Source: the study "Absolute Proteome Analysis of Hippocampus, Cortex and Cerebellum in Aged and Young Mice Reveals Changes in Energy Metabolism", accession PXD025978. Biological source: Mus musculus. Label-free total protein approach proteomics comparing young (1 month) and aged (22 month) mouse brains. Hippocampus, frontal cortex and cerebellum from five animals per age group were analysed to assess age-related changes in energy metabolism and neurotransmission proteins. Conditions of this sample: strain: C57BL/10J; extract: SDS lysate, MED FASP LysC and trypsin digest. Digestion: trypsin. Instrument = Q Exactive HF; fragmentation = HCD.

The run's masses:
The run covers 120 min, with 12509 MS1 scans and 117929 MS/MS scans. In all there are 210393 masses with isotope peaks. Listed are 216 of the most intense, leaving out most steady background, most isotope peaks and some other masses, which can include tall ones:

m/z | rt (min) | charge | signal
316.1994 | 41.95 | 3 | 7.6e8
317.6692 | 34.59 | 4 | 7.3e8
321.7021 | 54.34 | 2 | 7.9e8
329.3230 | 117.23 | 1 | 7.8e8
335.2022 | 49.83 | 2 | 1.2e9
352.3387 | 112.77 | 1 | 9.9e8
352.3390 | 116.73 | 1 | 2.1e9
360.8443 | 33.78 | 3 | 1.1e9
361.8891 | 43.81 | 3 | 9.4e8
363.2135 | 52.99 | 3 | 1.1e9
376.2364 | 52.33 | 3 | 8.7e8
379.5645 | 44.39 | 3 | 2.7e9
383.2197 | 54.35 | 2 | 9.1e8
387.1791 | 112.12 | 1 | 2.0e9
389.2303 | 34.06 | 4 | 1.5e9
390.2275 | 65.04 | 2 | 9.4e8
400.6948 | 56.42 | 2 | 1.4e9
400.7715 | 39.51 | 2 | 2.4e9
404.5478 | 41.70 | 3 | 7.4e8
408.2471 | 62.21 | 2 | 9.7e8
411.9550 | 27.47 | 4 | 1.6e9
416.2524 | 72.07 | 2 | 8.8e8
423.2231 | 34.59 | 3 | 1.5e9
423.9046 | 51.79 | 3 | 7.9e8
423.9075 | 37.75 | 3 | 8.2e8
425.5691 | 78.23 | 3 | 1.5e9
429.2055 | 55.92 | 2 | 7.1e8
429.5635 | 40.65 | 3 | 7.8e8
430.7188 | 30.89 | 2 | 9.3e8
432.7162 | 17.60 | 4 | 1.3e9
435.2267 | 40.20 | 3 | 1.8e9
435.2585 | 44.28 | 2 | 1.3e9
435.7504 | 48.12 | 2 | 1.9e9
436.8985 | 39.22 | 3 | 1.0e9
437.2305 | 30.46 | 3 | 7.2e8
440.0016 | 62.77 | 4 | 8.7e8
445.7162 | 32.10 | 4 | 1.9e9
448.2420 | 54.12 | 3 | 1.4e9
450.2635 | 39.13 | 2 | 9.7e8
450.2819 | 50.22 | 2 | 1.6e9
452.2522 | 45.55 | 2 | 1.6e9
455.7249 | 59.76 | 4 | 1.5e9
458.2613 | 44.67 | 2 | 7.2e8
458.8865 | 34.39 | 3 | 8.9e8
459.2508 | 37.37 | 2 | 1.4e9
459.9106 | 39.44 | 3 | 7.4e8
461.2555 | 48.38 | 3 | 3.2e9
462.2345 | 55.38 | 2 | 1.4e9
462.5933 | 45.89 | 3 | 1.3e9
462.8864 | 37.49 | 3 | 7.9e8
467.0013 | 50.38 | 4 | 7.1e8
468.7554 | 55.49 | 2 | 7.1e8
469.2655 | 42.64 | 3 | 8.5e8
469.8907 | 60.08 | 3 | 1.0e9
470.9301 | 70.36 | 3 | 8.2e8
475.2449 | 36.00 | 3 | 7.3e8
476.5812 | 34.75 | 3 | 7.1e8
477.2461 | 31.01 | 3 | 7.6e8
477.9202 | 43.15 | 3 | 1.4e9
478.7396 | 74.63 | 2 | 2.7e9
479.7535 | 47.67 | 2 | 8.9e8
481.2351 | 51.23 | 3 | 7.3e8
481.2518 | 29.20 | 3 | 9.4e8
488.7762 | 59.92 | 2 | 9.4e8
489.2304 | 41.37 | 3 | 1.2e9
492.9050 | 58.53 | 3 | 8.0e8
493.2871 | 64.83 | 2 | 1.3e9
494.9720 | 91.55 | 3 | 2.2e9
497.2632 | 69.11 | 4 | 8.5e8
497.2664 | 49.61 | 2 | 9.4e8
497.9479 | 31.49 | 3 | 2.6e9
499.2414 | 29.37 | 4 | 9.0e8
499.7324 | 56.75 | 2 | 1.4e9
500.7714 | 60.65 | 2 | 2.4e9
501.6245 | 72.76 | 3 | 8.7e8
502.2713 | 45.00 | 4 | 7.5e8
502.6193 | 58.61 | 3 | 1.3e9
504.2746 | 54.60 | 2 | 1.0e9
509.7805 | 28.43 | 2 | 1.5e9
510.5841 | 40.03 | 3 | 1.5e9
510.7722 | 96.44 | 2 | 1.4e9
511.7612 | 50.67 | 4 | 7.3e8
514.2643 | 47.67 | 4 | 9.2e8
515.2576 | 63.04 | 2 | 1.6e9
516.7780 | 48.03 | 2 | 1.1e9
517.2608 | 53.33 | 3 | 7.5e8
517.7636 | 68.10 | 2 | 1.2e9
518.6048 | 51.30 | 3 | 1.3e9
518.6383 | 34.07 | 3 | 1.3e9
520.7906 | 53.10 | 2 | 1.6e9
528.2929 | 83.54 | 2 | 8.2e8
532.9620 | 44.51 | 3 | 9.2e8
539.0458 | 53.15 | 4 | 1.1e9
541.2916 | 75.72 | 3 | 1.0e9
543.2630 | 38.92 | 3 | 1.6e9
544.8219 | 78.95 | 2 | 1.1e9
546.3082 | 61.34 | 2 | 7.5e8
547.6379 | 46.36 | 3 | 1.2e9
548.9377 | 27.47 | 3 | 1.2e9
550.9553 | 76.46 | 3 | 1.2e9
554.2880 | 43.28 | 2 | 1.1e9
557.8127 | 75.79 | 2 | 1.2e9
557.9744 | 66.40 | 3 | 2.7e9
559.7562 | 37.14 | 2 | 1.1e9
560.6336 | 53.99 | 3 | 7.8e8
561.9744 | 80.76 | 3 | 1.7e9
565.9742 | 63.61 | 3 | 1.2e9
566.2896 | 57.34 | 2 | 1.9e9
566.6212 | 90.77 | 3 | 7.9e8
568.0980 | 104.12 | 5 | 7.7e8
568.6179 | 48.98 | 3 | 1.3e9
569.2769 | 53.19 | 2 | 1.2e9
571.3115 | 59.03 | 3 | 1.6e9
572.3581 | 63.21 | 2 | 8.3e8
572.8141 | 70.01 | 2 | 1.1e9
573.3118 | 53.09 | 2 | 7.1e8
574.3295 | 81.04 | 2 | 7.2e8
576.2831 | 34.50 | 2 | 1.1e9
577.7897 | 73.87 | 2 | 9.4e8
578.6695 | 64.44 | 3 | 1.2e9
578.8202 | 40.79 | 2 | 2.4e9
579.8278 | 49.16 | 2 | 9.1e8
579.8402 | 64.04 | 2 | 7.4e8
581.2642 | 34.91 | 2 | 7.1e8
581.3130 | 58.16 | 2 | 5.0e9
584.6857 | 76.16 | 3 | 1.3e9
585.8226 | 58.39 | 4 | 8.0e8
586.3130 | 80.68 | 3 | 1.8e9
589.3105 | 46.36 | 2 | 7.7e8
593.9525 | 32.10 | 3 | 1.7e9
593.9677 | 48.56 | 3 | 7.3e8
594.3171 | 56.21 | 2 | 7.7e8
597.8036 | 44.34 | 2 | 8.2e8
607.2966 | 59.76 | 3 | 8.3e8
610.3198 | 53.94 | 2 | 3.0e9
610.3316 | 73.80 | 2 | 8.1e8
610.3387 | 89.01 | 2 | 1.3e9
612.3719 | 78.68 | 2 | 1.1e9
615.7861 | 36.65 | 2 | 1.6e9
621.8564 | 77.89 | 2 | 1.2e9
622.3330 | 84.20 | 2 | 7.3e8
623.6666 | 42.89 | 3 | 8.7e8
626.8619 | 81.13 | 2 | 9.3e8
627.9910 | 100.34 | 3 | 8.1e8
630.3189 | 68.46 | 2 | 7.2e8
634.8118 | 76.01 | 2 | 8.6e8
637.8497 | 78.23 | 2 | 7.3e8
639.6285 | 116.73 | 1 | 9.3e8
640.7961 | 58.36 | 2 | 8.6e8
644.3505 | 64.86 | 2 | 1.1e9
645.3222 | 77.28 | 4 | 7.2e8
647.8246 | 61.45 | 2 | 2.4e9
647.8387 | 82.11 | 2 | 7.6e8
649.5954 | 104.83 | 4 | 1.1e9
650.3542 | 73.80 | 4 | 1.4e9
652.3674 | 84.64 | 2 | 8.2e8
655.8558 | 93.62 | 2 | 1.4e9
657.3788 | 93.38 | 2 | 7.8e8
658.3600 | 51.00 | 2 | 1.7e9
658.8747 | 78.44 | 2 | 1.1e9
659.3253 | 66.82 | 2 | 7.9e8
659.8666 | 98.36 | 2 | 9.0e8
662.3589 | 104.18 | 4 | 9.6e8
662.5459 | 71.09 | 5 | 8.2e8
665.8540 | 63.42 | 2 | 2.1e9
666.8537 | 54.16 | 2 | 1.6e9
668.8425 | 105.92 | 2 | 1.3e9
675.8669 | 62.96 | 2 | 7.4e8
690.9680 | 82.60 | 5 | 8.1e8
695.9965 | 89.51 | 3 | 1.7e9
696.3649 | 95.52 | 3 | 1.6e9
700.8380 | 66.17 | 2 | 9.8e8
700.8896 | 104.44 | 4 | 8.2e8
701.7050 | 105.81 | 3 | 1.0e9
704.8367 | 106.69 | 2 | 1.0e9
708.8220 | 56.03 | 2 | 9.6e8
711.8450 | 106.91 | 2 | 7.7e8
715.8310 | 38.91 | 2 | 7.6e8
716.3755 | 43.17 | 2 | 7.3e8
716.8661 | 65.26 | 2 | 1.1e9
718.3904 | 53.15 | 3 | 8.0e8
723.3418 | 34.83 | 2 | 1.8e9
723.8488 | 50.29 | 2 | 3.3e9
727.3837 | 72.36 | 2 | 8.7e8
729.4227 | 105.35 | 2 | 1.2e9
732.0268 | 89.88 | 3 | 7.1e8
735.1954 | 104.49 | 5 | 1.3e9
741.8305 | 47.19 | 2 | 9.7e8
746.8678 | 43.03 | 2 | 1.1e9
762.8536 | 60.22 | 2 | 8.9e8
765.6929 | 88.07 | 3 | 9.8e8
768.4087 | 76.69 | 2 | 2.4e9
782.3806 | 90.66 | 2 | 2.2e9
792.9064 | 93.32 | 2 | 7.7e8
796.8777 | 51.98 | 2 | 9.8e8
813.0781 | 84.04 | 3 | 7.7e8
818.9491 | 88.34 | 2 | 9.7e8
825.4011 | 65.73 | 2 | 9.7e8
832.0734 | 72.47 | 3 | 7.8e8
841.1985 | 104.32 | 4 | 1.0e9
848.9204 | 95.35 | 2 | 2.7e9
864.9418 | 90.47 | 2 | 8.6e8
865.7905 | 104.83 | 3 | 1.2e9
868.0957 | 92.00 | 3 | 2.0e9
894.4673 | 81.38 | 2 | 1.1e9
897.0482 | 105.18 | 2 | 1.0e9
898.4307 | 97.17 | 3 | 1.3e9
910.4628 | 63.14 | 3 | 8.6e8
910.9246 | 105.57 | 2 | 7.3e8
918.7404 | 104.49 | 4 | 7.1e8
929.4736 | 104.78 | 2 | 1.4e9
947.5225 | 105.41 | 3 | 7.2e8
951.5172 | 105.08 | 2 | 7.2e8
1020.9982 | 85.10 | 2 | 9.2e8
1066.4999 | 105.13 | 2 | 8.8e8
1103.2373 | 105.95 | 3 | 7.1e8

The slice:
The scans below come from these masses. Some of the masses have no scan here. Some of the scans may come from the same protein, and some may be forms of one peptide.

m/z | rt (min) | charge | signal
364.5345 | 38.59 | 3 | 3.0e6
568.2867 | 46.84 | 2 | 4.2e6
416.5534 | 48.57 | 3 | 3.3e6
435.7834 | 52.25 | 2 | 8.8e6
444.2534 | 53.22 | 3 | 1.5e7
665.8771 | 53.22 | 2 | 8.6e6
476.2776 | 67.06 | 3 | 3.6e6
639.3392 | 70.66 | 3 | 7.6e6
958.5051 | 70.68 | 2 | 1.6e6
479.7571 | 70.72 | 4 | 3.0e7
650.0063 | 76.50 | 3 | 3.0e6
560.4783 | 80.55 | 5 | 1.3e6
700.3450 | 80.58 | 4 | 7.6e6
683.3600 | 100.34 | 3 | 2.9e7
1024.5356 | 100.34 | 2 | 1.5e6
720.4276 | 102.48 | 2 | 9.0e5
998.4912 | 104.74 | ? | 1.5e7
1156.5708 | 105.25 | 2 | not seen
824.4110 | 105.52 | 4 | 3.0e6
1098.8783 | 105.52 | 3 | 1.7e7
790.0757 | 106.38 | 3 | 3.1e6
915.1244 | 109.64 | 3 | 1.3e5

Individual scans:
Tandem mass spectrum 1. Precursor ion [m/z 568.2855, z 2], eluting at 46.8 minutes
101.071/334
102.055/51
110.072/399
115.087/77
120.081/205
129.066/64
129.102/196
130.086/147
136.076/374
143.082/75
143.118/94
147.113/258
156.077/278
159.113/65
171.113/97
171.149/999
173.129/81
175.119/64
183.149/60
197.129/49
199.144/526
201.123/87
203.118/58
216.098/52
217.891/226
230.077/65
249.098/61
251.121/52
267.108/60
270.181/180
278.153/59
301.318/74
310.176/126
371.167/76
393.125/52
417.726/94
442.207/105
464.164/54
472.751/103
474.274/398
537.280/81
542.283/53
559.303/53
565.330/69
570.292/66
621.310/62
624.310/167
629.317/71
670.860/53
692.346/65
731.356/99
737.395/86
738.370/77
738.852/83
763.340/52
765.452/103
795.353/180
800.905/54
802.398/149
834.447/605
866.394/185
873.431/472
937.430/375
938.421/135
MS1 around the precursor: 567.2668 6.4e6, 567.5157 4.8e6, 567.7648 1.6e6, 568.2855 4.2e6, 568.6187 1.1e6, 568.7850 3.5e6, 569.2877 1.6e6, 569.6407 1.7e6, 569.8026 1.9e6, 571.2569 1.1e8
ID: VVAACAM(ox)PVMK
Estimated confidence: 0.99
From: NADH-ubiquinone oxidoreductase 75 kDa subunit, mitochondrial (Ndufs1, Q91VD9)
Ions assigned: y1-H2O 129.10, y1-NH3 130.09, y1 147.11, a2 171.15, b2 199.14, b3 270.18, y2 278.15, internal ACAM(ox) 393.13, y4 474.27, y5 621.31, y6 692.35, y7-CH4SO 731.36, y7 795.35, y8-CH4SO 802.40, y8 866.39, y9-CH4SO 873.43, y9 937.43

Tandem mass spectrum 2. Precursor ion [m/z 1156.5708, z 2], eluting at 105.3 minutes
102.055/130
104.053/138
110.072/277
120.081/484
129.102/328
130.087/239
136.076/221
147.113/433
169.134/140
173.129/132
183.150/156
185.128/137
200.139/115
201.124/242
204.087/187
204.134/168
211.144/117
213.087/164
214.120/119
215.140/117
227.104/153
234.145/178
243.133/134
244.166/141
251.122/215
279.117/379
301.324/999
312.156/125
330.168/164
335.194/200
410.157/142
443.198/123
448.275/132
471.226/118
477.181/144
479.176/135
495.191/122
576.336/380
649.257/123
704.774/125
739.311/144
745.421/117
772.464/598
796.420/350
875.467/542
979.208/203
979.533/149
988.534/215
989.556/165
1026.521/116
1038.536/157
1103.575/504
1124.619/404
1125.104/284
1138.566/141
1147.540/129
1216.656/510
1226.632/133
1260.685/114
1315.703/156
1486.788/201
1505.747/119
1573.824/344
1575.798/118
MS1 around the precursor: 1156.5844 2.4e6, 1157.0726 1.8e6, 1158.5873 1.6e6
ID: MFMSELSGNVIDICPVGALTSK
Estimated confidence: 0.99
From: NADH-ubiquinone oxidoreductase 75 kDa subunit, mitochondrial (Ndufs1, Q91VD9)
Ions assigned: imm E 102.06, imm M 104.05, imm F 120.08, y1-H2O 129.10, y1-NH3 130.09, y1 147.11, internal LS-CO 173.13, internal AL 185.13, internal LS 201.12, internal NV 214.12, internal LT 215.14, y2 234.15, internal EL 243.13, a2 251.12, b2 279.12, internal SEL-H2O 312.16, internal SEL 330.17, y3 335.19, b3 410.16, y4 448.28, b4-H2O 479.18, internal FMSE 495.19, y6 576.34, b6 739.31, y8 772.46, y9 875.47, y10 988.53, y11 1103.58, y12 1216.66, y13 1315.70, y15 1486.79, y16 1573.82

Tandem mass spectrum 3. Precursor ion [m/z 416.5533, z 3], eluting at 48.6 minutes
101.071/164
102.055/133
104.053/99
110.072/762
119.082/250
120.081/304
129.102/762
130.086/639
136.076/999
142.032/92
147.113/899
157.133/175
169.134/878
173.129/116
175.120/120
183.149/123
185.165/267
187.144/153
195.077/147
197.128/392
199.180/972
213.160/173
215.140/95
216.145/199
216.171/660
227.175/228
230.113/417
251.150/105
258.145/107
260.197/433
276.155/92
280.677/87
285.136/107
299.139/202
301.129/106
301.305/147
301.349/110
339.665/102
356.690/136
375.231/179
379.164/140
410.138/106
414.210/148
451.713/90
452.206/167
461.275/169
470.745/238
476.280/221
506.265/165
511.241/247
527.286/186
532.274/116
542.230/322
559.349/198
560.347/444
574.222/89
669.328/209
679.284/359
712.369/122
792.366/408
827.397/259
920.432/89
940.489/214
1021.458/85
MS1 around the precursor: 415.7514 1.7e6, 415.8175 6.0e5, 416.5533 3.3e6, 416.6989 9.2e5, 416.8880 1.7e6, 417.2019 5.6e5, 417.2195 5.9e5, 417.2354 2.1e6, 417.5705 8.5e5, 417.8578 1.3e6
ID: LLTQLHYCEK
Estimated confidence: 0.99
From: Histidine--tRNA ligase, mitochondrial (Hars2, Q99KK9)
Ions assigned: imm Q 101.07, imm E 102.06, imm H 110.07, y1-H2O 129.10, y1-NH3 130.09, imm Y 136.08, y1 147.11, a2 199.18, b2 227.18, y2-H2O 258.15, y2 276.16, y3 379.16, internal LHY 414.21, y7-H2O^2+ 451.71, y7-NH3^2+ 452.21, y8^2+ 511.24, y4 542.23, y5 679.28, y6 792.37, y7 920.43

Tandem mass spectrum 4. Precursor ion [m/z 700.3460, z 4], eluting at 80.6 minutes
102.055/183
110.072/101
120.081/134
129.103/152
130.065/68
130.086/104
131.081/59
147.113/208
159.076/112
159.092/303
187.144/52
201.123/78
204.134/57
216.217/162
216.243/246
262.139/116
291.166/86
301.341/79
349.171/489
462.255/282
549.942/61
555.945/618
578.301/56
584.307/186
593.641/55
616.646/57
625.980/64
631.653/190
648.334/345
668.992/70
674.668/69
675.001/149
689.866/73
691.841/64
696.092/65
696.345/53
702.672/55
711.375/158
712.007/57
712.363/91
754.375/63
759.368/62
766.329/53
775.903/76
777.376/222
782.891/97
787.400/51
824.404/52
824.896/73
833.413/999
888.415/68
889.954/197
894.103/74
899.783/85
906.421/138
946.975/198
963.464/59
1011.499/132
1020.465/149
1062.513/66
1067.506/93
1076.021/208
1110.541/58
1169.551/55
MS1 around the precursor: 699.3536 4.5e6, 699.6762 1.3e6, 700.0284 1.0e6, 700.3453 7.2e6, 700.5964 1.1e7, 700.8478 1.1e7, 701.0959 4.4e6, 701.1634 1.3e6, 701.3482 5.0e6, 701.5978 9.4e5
ID: TGEVMRILPRMHEDINEEWISDK
Estimated confidence: 0.99
From: NADH-ubiquinone oxidoreductase 75 kDa subunit, mitochondrial (Ndufs1, Q91VD9)
Ions assigned: imm E 102.06, imm H 110.07, y1-H2O 129.10, y1-NH3 130.09, a2 131.08, y1 147.11, b2 159.08, imm W 159.09, internal IS 201.12, y2 262.14, y3 349.17, y4 462.26, b14^3+ 555.95, b15^3+ 593.64, b16^3+ 631.65, y5 648.33, b17^3+ 674.67, b17^3+ 13C 675.00, precursor-NH3^4+ 696.09, precursor-NH3^4+ 13C 696.35, b12^2+ 711.38, y6-H2O 759.37, internal PRMHED 766.33, b13^2+ 775.90, y6 777.38, b14-H2O^2+ 824.40, b14-NH3^2+ 824.90, b14^2+ 833.41, y7-H2O 888.42, b15^2+ 889.95, y22^3+ 899.78, y7 906.42, b16^2+ 946.98, b17^2+ 1011.50, y8 1020.47, b18-NH3^2+ 1067.51, b18^2+ 1076.02
Probably mixed in: GWRDVTTFFSGK (2+), giving y2 204.13, y3 291.17, y7 787.40, b8 963.46, b9 1110.54

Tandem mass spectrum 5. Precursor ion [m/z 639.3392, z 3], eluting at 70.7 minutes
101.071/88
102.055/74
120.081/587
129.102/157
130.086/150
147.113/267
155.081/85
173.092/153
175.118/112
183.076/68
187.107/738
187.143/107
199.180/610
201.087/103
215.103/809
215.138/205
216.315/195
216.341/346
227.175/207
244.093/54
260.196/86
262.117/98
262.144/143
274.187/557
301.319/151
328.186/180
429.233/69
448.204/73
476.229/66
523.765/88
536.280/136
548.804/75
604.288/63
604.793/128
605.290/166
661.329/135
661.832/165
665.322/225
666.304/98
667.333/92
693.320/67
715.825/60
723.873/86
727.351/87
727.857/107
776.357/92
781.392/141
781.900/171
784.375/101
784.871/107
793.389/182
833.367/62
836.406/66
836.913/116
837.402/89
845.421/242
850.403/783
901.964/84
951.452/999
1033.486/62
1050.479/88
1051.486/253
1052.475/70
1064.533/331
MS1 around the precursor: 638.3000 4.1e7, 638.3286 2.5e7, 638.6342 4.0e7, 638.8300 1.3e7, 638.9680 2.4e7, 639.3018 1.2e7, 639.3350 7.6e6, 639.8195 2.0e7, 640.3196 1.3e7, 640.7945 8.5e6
ID: ILQDIASGRHSFCEVLK
Estimated confidence: 0.90
From: NADH-ubiquinone oxidoreductase 75 kDa subunit, mitochondrial (Ndufs1, Q91VD9)
Ions assigned: imm Q 101.07, imm E 102.06, imm F 120.08, y1-H2O 129.10, y1-NH3 130.09, y1 147.11, a2 199.18, b2 227.18, y2 260.20, y12^2+ 667.33, y13^2+ 723.87, y14^2+ 781.39, y14^2+ 13C 781.90, y15-NH3^2+ 836.91, y15^2+ 845.42, y16^2+ 901.96
Probably mixed in: DVLTGQEFDVR (2+), giving y1 175.12, b2 215.10, y2 274.19, b3 328.19, b4 429.23, y4 536.28, y5 665.32, y7 850.40, y8 951.45, y9 1064.53

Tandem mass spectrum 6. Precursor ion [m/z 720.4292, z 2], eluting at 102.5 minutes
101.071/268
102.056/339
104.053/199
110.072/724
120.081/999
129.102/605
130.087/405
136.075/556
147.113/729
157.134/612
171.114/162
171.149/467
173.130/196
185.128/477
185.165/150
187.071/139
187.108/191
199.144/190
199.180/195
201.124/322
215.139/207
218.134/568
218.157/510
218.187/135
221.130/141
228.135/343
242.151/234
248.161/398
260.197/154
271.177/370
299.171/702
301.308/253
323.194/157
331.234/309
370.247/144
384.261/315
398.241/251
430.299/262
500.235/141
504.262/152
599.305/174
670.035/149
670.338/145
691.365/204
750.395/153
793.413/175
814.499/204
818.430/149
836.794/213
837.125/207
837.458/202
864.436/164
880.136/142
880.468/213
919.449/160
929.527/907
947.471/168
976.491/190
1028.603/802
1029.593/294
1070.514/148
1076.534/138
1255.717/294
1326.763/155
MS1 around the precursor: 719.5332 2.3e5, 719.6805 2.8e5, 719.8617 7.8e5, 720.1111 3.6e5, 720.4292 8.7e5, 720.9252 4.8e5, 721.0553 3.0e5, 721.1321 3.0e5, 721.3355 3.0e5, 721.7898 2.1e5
ID: IAGGLVDAEALVALK
Estimated confidence: 0.99
From: NADH-ubiquinone oxidoreductase 75 kDa subunit, mitochondrial (Ndufs1, Q91VD9)
Ions assigned: imm E 102.06, y1-H2O 129.10, y1-NH3 130.09, y1 147.11, a2 157.13, b2 185.13, internal GGL 228.14, b3 242.15, y2 260.20, a4 271.18, b4 299.17, y3 331.23, y4 430.30, y8 814.50, y9 929.53, y10 1028.60, y13 1255.72, y14 1326.76

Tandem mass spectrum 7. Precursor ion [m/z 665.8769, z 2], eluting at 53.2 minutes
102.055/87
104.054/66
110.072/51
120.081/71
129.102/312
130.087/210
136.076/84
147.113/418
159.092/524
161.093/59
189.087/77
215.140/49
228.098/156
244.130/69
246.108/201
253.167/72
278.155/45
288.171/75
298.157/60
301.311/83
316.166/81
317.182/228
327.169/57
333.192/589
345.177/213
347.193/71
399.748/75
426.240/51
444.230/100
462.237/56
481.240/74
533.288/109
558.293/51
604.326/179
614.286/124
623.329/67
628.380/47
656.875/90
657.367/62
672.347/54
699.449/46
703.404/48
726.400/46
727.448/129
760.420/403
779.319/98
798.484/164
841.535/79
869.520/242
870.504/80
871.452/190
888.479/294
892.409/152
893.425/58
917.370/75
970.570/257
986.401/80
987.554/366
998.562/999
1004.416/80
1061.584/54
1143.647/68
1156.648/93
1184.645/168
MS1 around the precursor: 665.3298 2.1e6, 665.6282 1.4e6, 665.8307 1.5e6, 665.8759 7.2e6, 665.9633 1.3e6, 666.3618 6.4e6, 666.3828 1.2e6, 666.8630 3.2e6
ID: IRVTTGVAAEWK
Estimated confidence: 0.99
From: NADH-ubiquinone oxidoreductase 75 kDa subunit, mitochondrial (Ndufs1, Q91VD9)
Ions assigned: imm E 102.06, y1-H2O 129.10, y1-NH3 130.09, y1 147.11, imm W 159.09, b2-NH3 253.17, y2-NH3 316.17, y2 333.19, b8^2+ 399.75, y3-H2O 444.23, y3 462.24, b6 628.38, precursor-H2O^2+ 656.88, precursor-NH3^2+ 657.37, a7 699.45, b7 727.45, b8 798.48, b9 869.52, a10 970.57, b10 998.56, a11 1156.65, b11 1184.65
Probably mixed in: TSGVVQGVASVAEK (2+), giving b2 189.09, b3 246.11, b4 345.18, y3 347.19, y7 703.40, y8 760.42, y9 888.48, y10 987.55, y12 1143.65

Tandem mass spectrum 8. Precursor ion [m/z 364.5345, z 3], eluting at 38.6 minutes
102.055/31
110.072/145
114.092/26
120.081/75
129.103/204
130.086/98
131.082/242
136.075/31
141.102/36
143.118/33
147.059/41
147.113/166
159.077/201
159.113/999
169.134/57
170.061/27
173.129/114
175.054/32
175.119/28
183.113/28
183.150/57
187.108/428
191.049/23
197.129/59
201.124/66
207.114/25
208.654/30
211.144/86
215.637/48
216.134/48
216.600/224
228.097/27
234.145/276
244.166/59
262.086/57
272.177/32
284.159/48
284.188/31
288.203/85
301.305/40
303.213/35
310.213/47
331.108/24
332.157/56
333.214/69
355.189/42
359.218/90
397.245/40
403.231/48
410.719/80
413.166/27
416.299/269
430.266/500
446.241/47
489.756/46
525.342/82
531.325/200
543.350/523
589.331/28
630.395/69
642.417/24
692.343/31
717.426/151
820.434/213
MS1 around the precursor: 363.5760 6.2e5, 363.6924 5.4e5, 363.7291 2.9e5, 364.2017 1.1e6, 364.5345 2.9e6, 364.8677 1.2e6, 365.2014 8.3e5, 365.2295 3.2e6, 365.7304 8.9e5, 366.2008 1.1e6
ID: LSACSVDIRK
Estimated confidence: 0.99
From: Transcription termination factor 2, mitochondrial (Mterf2, Q8BKY8)
Ions assigned: y1-H2O 129.10, y1-NH3 130.09, y1 147.11, a2 173.13, b2-H2O 183.11, b2 201.12, y3^2+ 208.65, a3 244.17, internal SAC 262.09, y2 303.21, y6^2+ 359.22, y7^2+ 410.72, y3 416.30, y8^2+ 446.24, y9^2+ 489.76, y4 531.33, y5 630.40, y6 717.43, y7 820.43

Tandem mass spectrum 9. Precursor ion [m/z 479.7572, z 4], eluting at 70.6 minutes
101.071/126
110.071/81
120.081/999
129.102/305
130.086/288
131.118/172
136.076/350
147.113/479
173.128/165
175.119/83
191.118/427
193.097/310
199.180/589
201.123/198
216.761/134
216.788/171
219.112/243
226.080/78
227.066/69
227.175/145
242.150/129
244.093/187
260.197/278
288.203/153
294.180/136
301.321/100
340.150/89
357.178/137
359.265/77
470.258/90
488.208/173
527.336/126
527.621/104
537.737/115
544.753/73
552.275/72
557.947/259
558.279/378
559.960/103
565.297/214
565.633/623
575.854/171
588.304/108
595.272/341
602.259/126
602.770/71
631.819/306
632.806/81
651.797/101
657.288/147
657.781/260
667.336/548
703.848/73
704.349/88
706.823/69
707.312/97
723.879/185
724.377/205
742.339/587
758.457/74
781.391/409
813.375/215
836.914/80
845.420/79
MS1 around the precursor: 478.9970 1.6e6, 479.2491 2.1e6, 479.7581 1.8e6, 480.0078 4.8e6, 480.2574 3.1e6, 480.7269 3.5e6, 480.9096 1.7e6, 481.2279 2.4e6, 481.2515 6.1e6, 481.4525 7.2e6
The same neutral mass as scan 5, in a different charge state and at about the same time. The peaks in common include that scan's b2, y1, y2, y12^2+, y13^2+, y14^2+ and y15^2+.
ID: ILQDIASGRHSFCEVLK
Estimated confidence: 0.99
From: NADH-ubiquinone oxidoreductase 75 kDa subunit, mitochondrial (Ndufs1, Q91VD9)
Ions assigned: imm Q 101.07, imm H 110.07, imm F 120.08, y1-H2O 129.10, y1-NH3 130.09, y1 147.11, a2 199.18, b2 227.18, y2 260.20, internal LQD 357.18, y3 359.27, b4 470.26, y10^2+ 588.30, y11^2+ 631.82, y12^2+ 667.34, y13^2+ 723.88, y13^2+ 13C 724.38, y14^2+ 781.39, y15-NH3^2+ 836.91, y15^2+ 845.42

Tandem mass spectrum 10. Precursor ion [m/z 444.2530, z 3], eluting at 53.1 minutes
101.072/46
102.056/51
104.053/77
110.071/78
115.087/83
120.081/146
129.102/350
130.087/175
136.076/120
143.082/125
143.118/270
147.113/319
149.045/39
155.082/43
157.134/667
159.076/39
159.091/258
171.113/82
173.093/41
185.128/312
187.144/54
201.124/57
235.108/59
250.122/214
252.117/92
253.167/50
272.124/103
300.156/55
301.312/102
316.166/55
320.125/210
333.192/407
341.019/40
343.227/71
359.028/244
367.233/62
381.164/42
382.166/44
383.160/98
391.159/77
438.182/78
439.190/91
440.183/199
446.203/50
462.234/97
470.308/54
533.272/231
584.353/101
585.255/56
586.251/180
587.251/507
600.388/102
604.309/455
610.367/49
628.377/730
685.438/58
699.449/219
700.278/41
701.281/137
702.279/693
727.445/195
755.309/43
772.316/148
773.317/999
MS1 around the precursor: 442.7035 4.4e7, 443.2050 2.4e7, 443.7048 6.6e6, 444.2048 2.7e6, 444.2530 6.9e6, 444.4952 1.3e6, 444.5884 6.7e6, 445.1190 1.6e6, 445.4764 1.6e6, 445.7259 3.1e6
The same neutral mass as scan 7, in a different charge state and at about the same time. Recurring here: scan 7's b6, b7, y1, y2 and y3.
ID: IRVTTGVAAEWK
Estimated confidence: 0.99
From: NADH-ubiquinone oxidoreductase 75 kDa subunit, mitochondrial (Ndufs1, Q91VD9)
Ions assigned: imm E 102.06, y1-H2O 129.10, y1-NH3 130.09, y1 147.11, imm W 159.09, b2-NH3 253.17, internal AAE 272.12, y2-NH3 316.17, y2 333.19, y3 462.23, b4 470.31, y4 533.27, y5 604.31, b6-H2O 610.37, b6 628.38, a7 699.45, b7 727.45
Probably mixed in: IADFGMCK (2+), giving b2 185.13, y2 250.12, b3 300.16, y3 381.16, y4 438.18, y5 585.26, y6 700.28

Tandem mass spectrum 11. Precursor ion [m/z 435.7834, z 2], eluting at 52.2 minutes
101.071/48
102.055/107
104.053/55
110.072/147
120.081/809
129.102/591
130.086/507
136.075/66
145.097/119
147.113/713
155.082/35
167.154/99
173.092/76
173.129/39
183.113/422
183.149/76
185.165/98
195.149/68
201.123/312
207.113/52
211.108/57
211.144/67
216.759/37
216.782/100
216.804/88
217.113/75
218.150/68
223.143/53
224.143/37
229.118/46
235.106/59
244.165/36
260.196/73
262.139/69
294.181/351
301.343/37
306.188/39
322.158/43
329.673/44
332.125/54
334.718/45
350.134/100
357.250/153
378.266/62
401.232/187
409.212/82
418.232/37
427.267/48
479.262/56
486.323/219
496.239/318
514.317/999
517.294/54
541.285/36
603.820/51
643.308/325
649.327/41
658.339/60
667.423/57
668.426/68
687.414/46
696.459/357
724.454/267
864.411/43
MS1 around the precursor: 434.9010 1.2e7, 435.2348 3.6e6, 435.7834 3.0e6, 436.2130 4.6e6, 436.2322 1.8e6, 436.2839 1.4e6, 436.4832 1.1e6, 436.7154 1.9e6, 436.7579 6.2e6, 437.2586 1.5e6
ID: unknown

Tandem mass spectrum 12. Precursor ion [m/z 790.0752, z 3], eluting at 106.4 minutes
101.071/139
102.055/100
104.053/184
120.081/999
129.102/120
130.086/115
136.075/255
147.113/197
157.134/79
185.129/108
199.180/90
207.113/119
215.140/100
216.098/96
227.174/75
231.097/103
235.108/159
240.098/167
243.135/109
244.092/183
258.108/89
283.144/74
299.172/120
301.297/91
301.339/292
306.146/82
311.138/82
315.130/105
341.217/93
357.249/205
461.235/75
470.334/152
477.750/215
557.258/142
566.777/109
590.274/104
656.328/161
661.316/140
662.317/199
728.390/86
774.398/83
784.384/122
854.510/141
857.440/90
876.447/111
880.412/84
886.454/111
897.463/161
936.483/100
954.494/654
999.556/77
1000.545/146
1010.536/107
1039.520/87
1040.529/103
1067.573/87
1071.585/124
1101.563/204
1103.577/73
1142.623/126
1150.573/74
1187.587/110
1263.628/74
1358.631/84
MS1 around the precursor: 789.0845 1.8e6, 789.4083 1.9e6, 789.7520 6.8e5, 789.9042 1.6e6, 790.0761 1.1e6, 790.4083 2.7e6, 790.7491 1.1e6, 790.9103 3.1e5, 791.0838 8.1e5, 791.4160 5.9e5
ID: NEAELVQLIEQFPESFFTVK
Estimated confidence: 0.99
From: Transcription termination factor 2, mitochondrial (Mterf2, Q8BKY8)
Ions assigned: imm Q 101.07, imm E 102.06, imm F 120.08, y1-H2O 129.10, y1-NH3 130.09, y1 147.11, internal LI-CO 199.18, internal SF-CO 207.11, internal EL-CO 215.14, a2 216.10, internal LI 227.17, internal SF 235.11, internal EQ-H2O 240.10, internal EL 243.14, b2 244.09, internal EQ 258.11, b3 315.13, internal LVQ 341.22, y8^2+ 477.75, b5 557.26, b6 656.33, y6 728.39, b7 784.38, y7 857.44, b8 897.46, y8-H2O 936.48, y8 954.49, y9 1101.56
Probably mixed in: QGLLPSLEDLLFYTIAEGQEK (3+), giving b3 299.17, y4 461.24, y5 590.27, y6 661.32, y7 774.40

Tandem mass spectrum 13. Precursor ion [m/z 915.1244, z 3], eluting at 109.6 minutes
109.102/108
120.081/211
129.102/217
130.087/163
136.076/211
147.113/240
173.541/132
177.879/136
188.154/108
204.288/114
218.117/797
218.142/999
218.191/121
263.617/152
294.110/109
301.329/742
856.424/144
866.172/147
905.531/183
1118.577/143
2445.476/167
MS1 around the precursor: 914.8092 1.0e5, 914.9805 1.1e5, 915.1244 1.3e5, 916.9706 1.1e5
ID: no confident match

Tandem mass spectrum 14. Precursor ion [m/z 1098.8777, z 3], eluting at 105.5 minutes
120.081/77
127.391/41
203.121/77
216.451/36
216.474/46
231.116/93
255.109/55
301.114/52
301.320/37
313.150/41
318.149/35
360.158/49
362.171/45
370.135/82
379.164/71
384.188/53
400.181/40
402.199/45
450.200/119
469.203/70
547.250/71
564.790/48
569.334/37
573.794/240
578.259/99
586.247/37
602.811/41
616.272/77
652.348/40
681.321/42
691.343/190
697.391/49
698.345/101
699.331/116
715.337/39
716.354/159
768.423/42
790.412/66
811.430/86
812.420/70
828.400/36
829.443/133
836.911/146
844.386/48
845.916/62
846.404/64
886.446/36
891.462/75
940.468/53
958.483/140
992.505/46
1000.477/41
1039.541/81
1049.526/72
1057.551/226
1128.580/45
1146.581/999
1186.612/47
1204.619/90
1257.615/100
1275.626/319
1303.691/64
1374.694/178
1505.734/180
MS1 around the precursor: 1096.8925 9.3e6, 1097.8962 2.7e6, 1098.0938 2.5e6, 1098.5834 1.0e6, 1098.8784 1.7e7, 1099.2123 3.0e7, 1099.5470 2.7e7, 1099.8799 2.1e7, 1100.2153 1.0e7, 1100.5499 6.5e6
ID: TGTAASNLIEVFVDGQSVMVEPGTTVLQACEK
Estimated confidence: 0.99
From: NADH-ubiquinone oxidoreductase 75 kDa subunit, mitochondrial (Ndufs1, Q91VD9)
Ions assigned: imm F 120.08, internal VM-CO 203.12, internal VM 231.12, internal DGQ 301.11, b4-H2O 313.15, internal SVM 318.15, internal MVE 360.16, internal FVD 362.17, y3 379.16, b5-H2O 384.19, internal VDGQ 400.18, b5 402.20, y4 450.20, y11-H2O^2+ 564.79, y11^2+ 573.79, y5 578.26, b7-NH3 586.25, y6 691.34, b8-H2O 698.35, b8-NH3 699.33, b8 716.35, y7 790.41, b9-H2O 811.43, b9-NH3 812.42, b9 829.44, y8 891.46, b10-H2O 940.47, b10 958.48, y9 992.51, b11-H2O 1039.54, y10 1049.53, b11 1057.55, y11-H2O 1128.58, y11 1146.58, b12-H2O 1186.61, b12 1204.62, y12-H2O 1257.62, y12 1275.63, b13 1303.69, y13 1374.69, y14 1505.73

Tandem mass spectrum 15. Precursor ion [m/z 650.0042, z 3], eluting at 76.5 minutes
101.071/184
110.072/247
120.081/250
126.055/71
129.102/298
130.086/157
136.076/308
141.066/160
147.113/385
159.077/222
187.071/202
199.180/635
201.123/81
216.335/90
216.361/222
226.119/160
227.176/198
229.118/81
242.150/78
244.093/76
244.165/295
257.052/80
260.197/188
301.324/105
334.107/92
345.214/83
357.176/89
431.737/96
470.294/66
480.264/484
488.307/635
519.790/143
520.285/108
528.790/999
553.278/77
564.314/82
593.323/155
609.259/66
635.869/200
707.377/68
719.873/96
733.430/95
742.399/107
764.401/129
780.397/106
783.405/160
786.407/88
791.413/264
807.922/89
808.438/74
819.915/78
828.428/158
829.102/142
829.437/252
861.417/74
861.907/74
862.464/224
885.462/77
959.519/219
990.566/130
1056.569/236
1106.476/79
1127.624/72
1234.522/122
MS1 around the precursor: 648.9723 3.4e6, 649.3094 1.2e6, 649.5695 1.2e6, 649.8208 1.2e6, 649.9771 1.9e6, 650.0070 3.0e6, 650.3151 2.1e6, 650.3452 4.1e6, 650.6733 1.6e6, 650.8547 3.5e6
ID: ILQDIASGRHSFC(diox)EVLK
Estimated confidence: 0.35
From: NADH-ubiquinone oxidoreductase 75 kDa subunit, mitochondrial (Ndufs1, Q91VD9), if the peptide is right
Ions assigned: imm Q 101.07, imm H 110.07, imm F 120.08, y1-H2O 129.10, y1-NH3 130.09, y1 147.11, a2 199.18, b2 227.18, y2 260.20, internal LQD 357.18, y4-H2O 470.29, y4 488.31, y15^2+ 861.42

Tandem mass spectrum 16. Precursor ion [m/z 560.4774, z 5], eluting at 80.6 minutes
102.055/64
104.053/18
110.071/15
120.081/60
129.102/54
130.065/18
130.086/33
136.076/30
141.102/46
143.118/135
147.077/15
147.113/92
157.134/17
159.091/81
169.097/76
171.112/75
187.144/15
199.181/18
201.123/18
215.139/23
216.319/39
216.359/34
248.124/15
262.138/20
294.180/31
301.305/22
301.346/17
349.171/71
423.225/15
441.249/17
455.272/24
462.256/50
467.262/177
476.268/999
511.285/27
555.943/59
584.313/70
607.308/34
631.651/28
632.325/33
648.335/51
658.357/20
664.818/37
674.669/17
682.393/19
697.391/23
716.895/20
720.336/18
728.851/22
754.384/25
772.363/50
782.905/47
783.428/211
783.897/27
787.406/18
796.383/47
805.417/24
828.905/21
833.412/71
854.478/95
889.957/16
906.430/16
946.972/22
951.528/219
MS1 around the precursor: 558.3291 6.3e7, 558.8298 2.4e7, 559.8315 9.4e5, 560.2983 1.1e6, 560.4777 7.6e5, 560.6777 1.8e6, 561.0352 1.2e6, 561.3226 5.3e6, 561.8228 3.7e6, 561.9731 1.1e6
The same neutral mass as scan 4, in a different charge state and at about the same time. The peaks in common include that scan's b16^3+, b17^3+, y1, y2, y3, y4, y5 and y7.
ID: TGEVMRILPRMHEDINEEWISDK
Estimated confidence: 0.90
From: NADH-ubiquinone oxidoreductase 75 kDa subunit, mitochondrial (Ndufs1, Q91VD9)
Ions assigned: imm E 102.06, imm M 104.05, imm H 110.07, y1-H2O 129.10, y1-NH3 130.09, y1 147.11, imm W 159.09, y2 262.14, y3 349.17, y4 462.26, b14^3+ 555.94, b16^3+ 631.65, y5 648.34, b17^3+ 674.67, b7 787.41, b14^2+ 833.41, b15^2+ 889.96, y7 906.43, b16^2+ 946.97
Probably mixed in: AVPATQIFFK (2+), giving b2 171.11, y2 294.18, y3 441.25, y5 682.39, y7 854.48, y8 951.53

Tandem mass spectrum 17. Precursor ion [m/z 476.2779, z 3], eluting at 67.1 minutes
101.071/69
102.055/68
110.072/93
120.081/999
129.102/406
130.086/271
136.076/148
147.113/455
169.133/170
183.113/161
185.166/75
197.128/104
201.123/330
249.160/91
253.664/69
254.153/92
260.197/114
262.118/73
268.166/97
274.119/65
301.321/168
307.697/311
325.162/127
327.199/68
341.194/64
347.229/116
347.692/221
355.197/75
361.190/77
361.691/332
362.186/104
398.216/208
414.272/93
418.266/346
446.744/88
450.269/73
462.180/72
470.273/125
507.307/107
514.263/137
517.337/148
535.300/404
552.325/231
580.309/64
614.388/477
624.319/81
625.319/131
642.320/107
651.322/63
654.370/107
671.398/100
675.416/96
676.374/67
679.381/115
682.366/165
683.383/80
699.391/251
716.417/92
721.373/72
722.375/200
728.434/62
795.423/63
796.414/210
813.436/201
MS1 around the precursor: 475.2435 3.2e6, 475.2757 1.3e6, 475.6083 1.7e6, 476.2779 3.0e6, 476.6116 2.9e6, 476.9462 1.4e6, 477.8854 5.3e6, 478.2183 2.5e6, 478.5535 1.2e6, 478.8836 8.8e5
ID: QGRPLFNPVASLK
Estimated confidence: 0.99
From: Transcription termination factor 2, mitochondrial (Mterf2, Q8BKY8)
Ions assigned: a1 101.07, imm F 120.08, y1-H2O 129.10, y1-NH3 130.09, y1 147.11, internal PV-CO 169.13, internal PV 197.13, y4-NH3^2+ 201.12, y2 260.20, internal FN 262.12, internal PVA 268.17, y6^2+ 307.70, b3-NH3 325.16, b6-H2O^2+ 341.19, y3 347.23, internal PVAS 355.20, b7-H2O^2+ 398.22, y4 418.27, b8-H2O^2+ 446.74, precursor-H2O^3+ 470.27, y5 517.34, b5-NH3 535.30, b5 552.33, y6 614.39, a6 671.40, b6-NH3 682.37, b6 699.39, y7 728.43, b7-H2O 795.42, b7-NH3 796.41, b7 813.44

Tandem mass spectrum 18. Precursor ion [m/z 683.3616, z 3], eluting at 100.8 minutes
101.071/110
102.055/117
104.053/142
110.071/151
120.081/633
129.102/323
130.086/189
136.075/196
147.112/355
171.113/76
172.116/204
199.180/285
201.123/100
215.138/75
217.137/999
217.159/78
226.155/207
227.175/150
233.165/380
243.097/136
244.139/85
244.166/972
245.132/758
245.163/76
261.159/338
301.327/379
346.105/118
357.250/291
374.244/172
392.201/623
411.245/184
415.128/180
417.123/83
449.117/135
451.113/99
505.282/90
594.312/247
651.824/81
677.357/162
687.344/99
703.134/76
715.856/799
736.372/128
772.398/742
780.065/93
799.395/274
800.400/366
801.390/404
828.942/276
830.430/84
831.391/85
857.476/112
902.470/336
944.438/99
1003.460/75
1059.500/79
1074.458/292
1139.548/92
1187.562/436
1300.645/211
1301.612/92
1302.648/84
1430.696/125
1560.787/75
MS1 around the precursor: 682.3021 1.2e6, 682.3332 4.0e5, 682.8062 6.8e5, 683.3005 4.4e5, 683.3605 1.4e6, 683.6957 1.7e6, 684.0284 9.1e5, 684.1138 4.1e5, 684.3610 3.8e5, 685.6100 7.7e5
ID: MLFLLGADGGCITRQDLPK
Estimated confidence: 0.99
From: NADH-ubiquinone oxidoreductase 75 kDa subunit, mitochondrial (Ndufs1, Q91VD9)
Ions assigned: imm Q 101.07, imm M 104.05, imm F 120.08, y1-H2O 129.10, y1-NH3 130.09, y1 147.11, internal LG 171.11, internal LL-CO 199.18, internal IT 215.14, a2 217.14, y2-H2O 226.16, internal LL 227.18, internal LF-CO 233.17, y2 244.17, b2 245.13, internal LF 261.16, y3 357.25, internal LFL 374.24, b3 392.20, b4 505.28, y11^2+ 594.31, y12^2+ 651.82, precursor-H2O^3+ 677.36, y13^2+ 687.34, y14^2+ 715.86, y15^2+ 772.40, y16^2+ 828.94, y7 857.48, y17^2+ 902.47, y12 1302.65, y14 1430.70

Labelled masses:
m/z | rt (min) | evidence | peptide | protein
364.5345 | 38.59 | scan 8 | LSACSVDIRK | Mterf2
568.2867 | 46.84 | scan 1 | VVAACAM(ox)PVMK | Ndufs1
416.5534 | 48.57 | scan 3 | LLTQLHYCEK | Hars2
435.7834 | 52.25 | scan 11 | unlabelled | -
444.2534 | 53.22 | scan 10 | IRVTTGVAAEWK | Ndufs1
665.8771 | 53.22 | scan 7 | IRVTTGVAAEWK | Ndufs1
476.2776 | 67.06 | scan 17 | QGRPLFNPVASLK | Mterf2
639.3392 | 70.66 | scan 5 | ILQDIASGRHSFCEVLK | Ndufs1
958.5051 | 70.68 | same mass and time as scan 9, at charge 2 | ILQDIASGRHSFCEVLK | Ndufs1
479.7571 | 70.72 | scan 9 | ILQDIASGRHSFCEVLK | Ndufs1
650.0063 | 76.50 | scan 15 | ILQDIASGRHSFC(diox)EVLK (only a guess) | Ndufs1, if the peptide is right
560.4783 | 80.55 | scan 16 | TGEVMRILPRMHEDINEEWISDK | Ndufs1
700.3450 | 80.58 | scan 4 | TGEVMRILPRMHEDINEEWISDK | Ndufs1
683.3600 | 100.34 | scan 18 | MLFLLGADGGCITRQDLPK | Ndufs1
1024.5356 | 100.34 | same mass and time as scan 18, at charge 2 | MLFLLGADGGCITRQDLPK | Ndufs1
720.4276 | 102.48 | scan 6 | IAGGLVDAEALVALK | Ndufs1
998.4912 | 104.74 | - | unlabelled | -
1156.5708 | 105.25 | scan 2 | MFMSELSGNVIDICPVGALTSK | Ndufs1
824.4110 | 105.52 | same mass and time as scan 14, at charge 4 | TGTAASNLIEVFVDGQSVMVEPGTTVLQACEK | Ndufs1
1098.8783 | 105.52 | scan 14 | TGTAASNLIEVFVDGQSVMVEPGTTVLQACEK | Ndufs1
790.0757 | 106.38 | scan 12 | NEAELVQLIEQFPESFFTVK | Mterf2
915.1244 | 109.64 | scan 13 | unlabelled | -

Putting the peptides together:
- Scans 1, 2, 4, 5, 6, 7, 9, 10, 14, 16 and 18: 8 peptides of NADH-ubiquinone oxidoreductase 75 kDa subunit, mitochondrial (Ndufs1, Q91VD9). These scans cover residues 24-55, 88-98, 213-234, 267-289, 341-355, 451-467, 500-511 and 544-562 of its 727 residues. Scan 15 may belong here too.
- Scans 8, 12 and 17: 3 peptides of Transcription termination factor 2, mitochondrial (Mterf2, Q8BKY8). These scans cover residues 52-61, 125-144 and 370-382 of its 385 residues.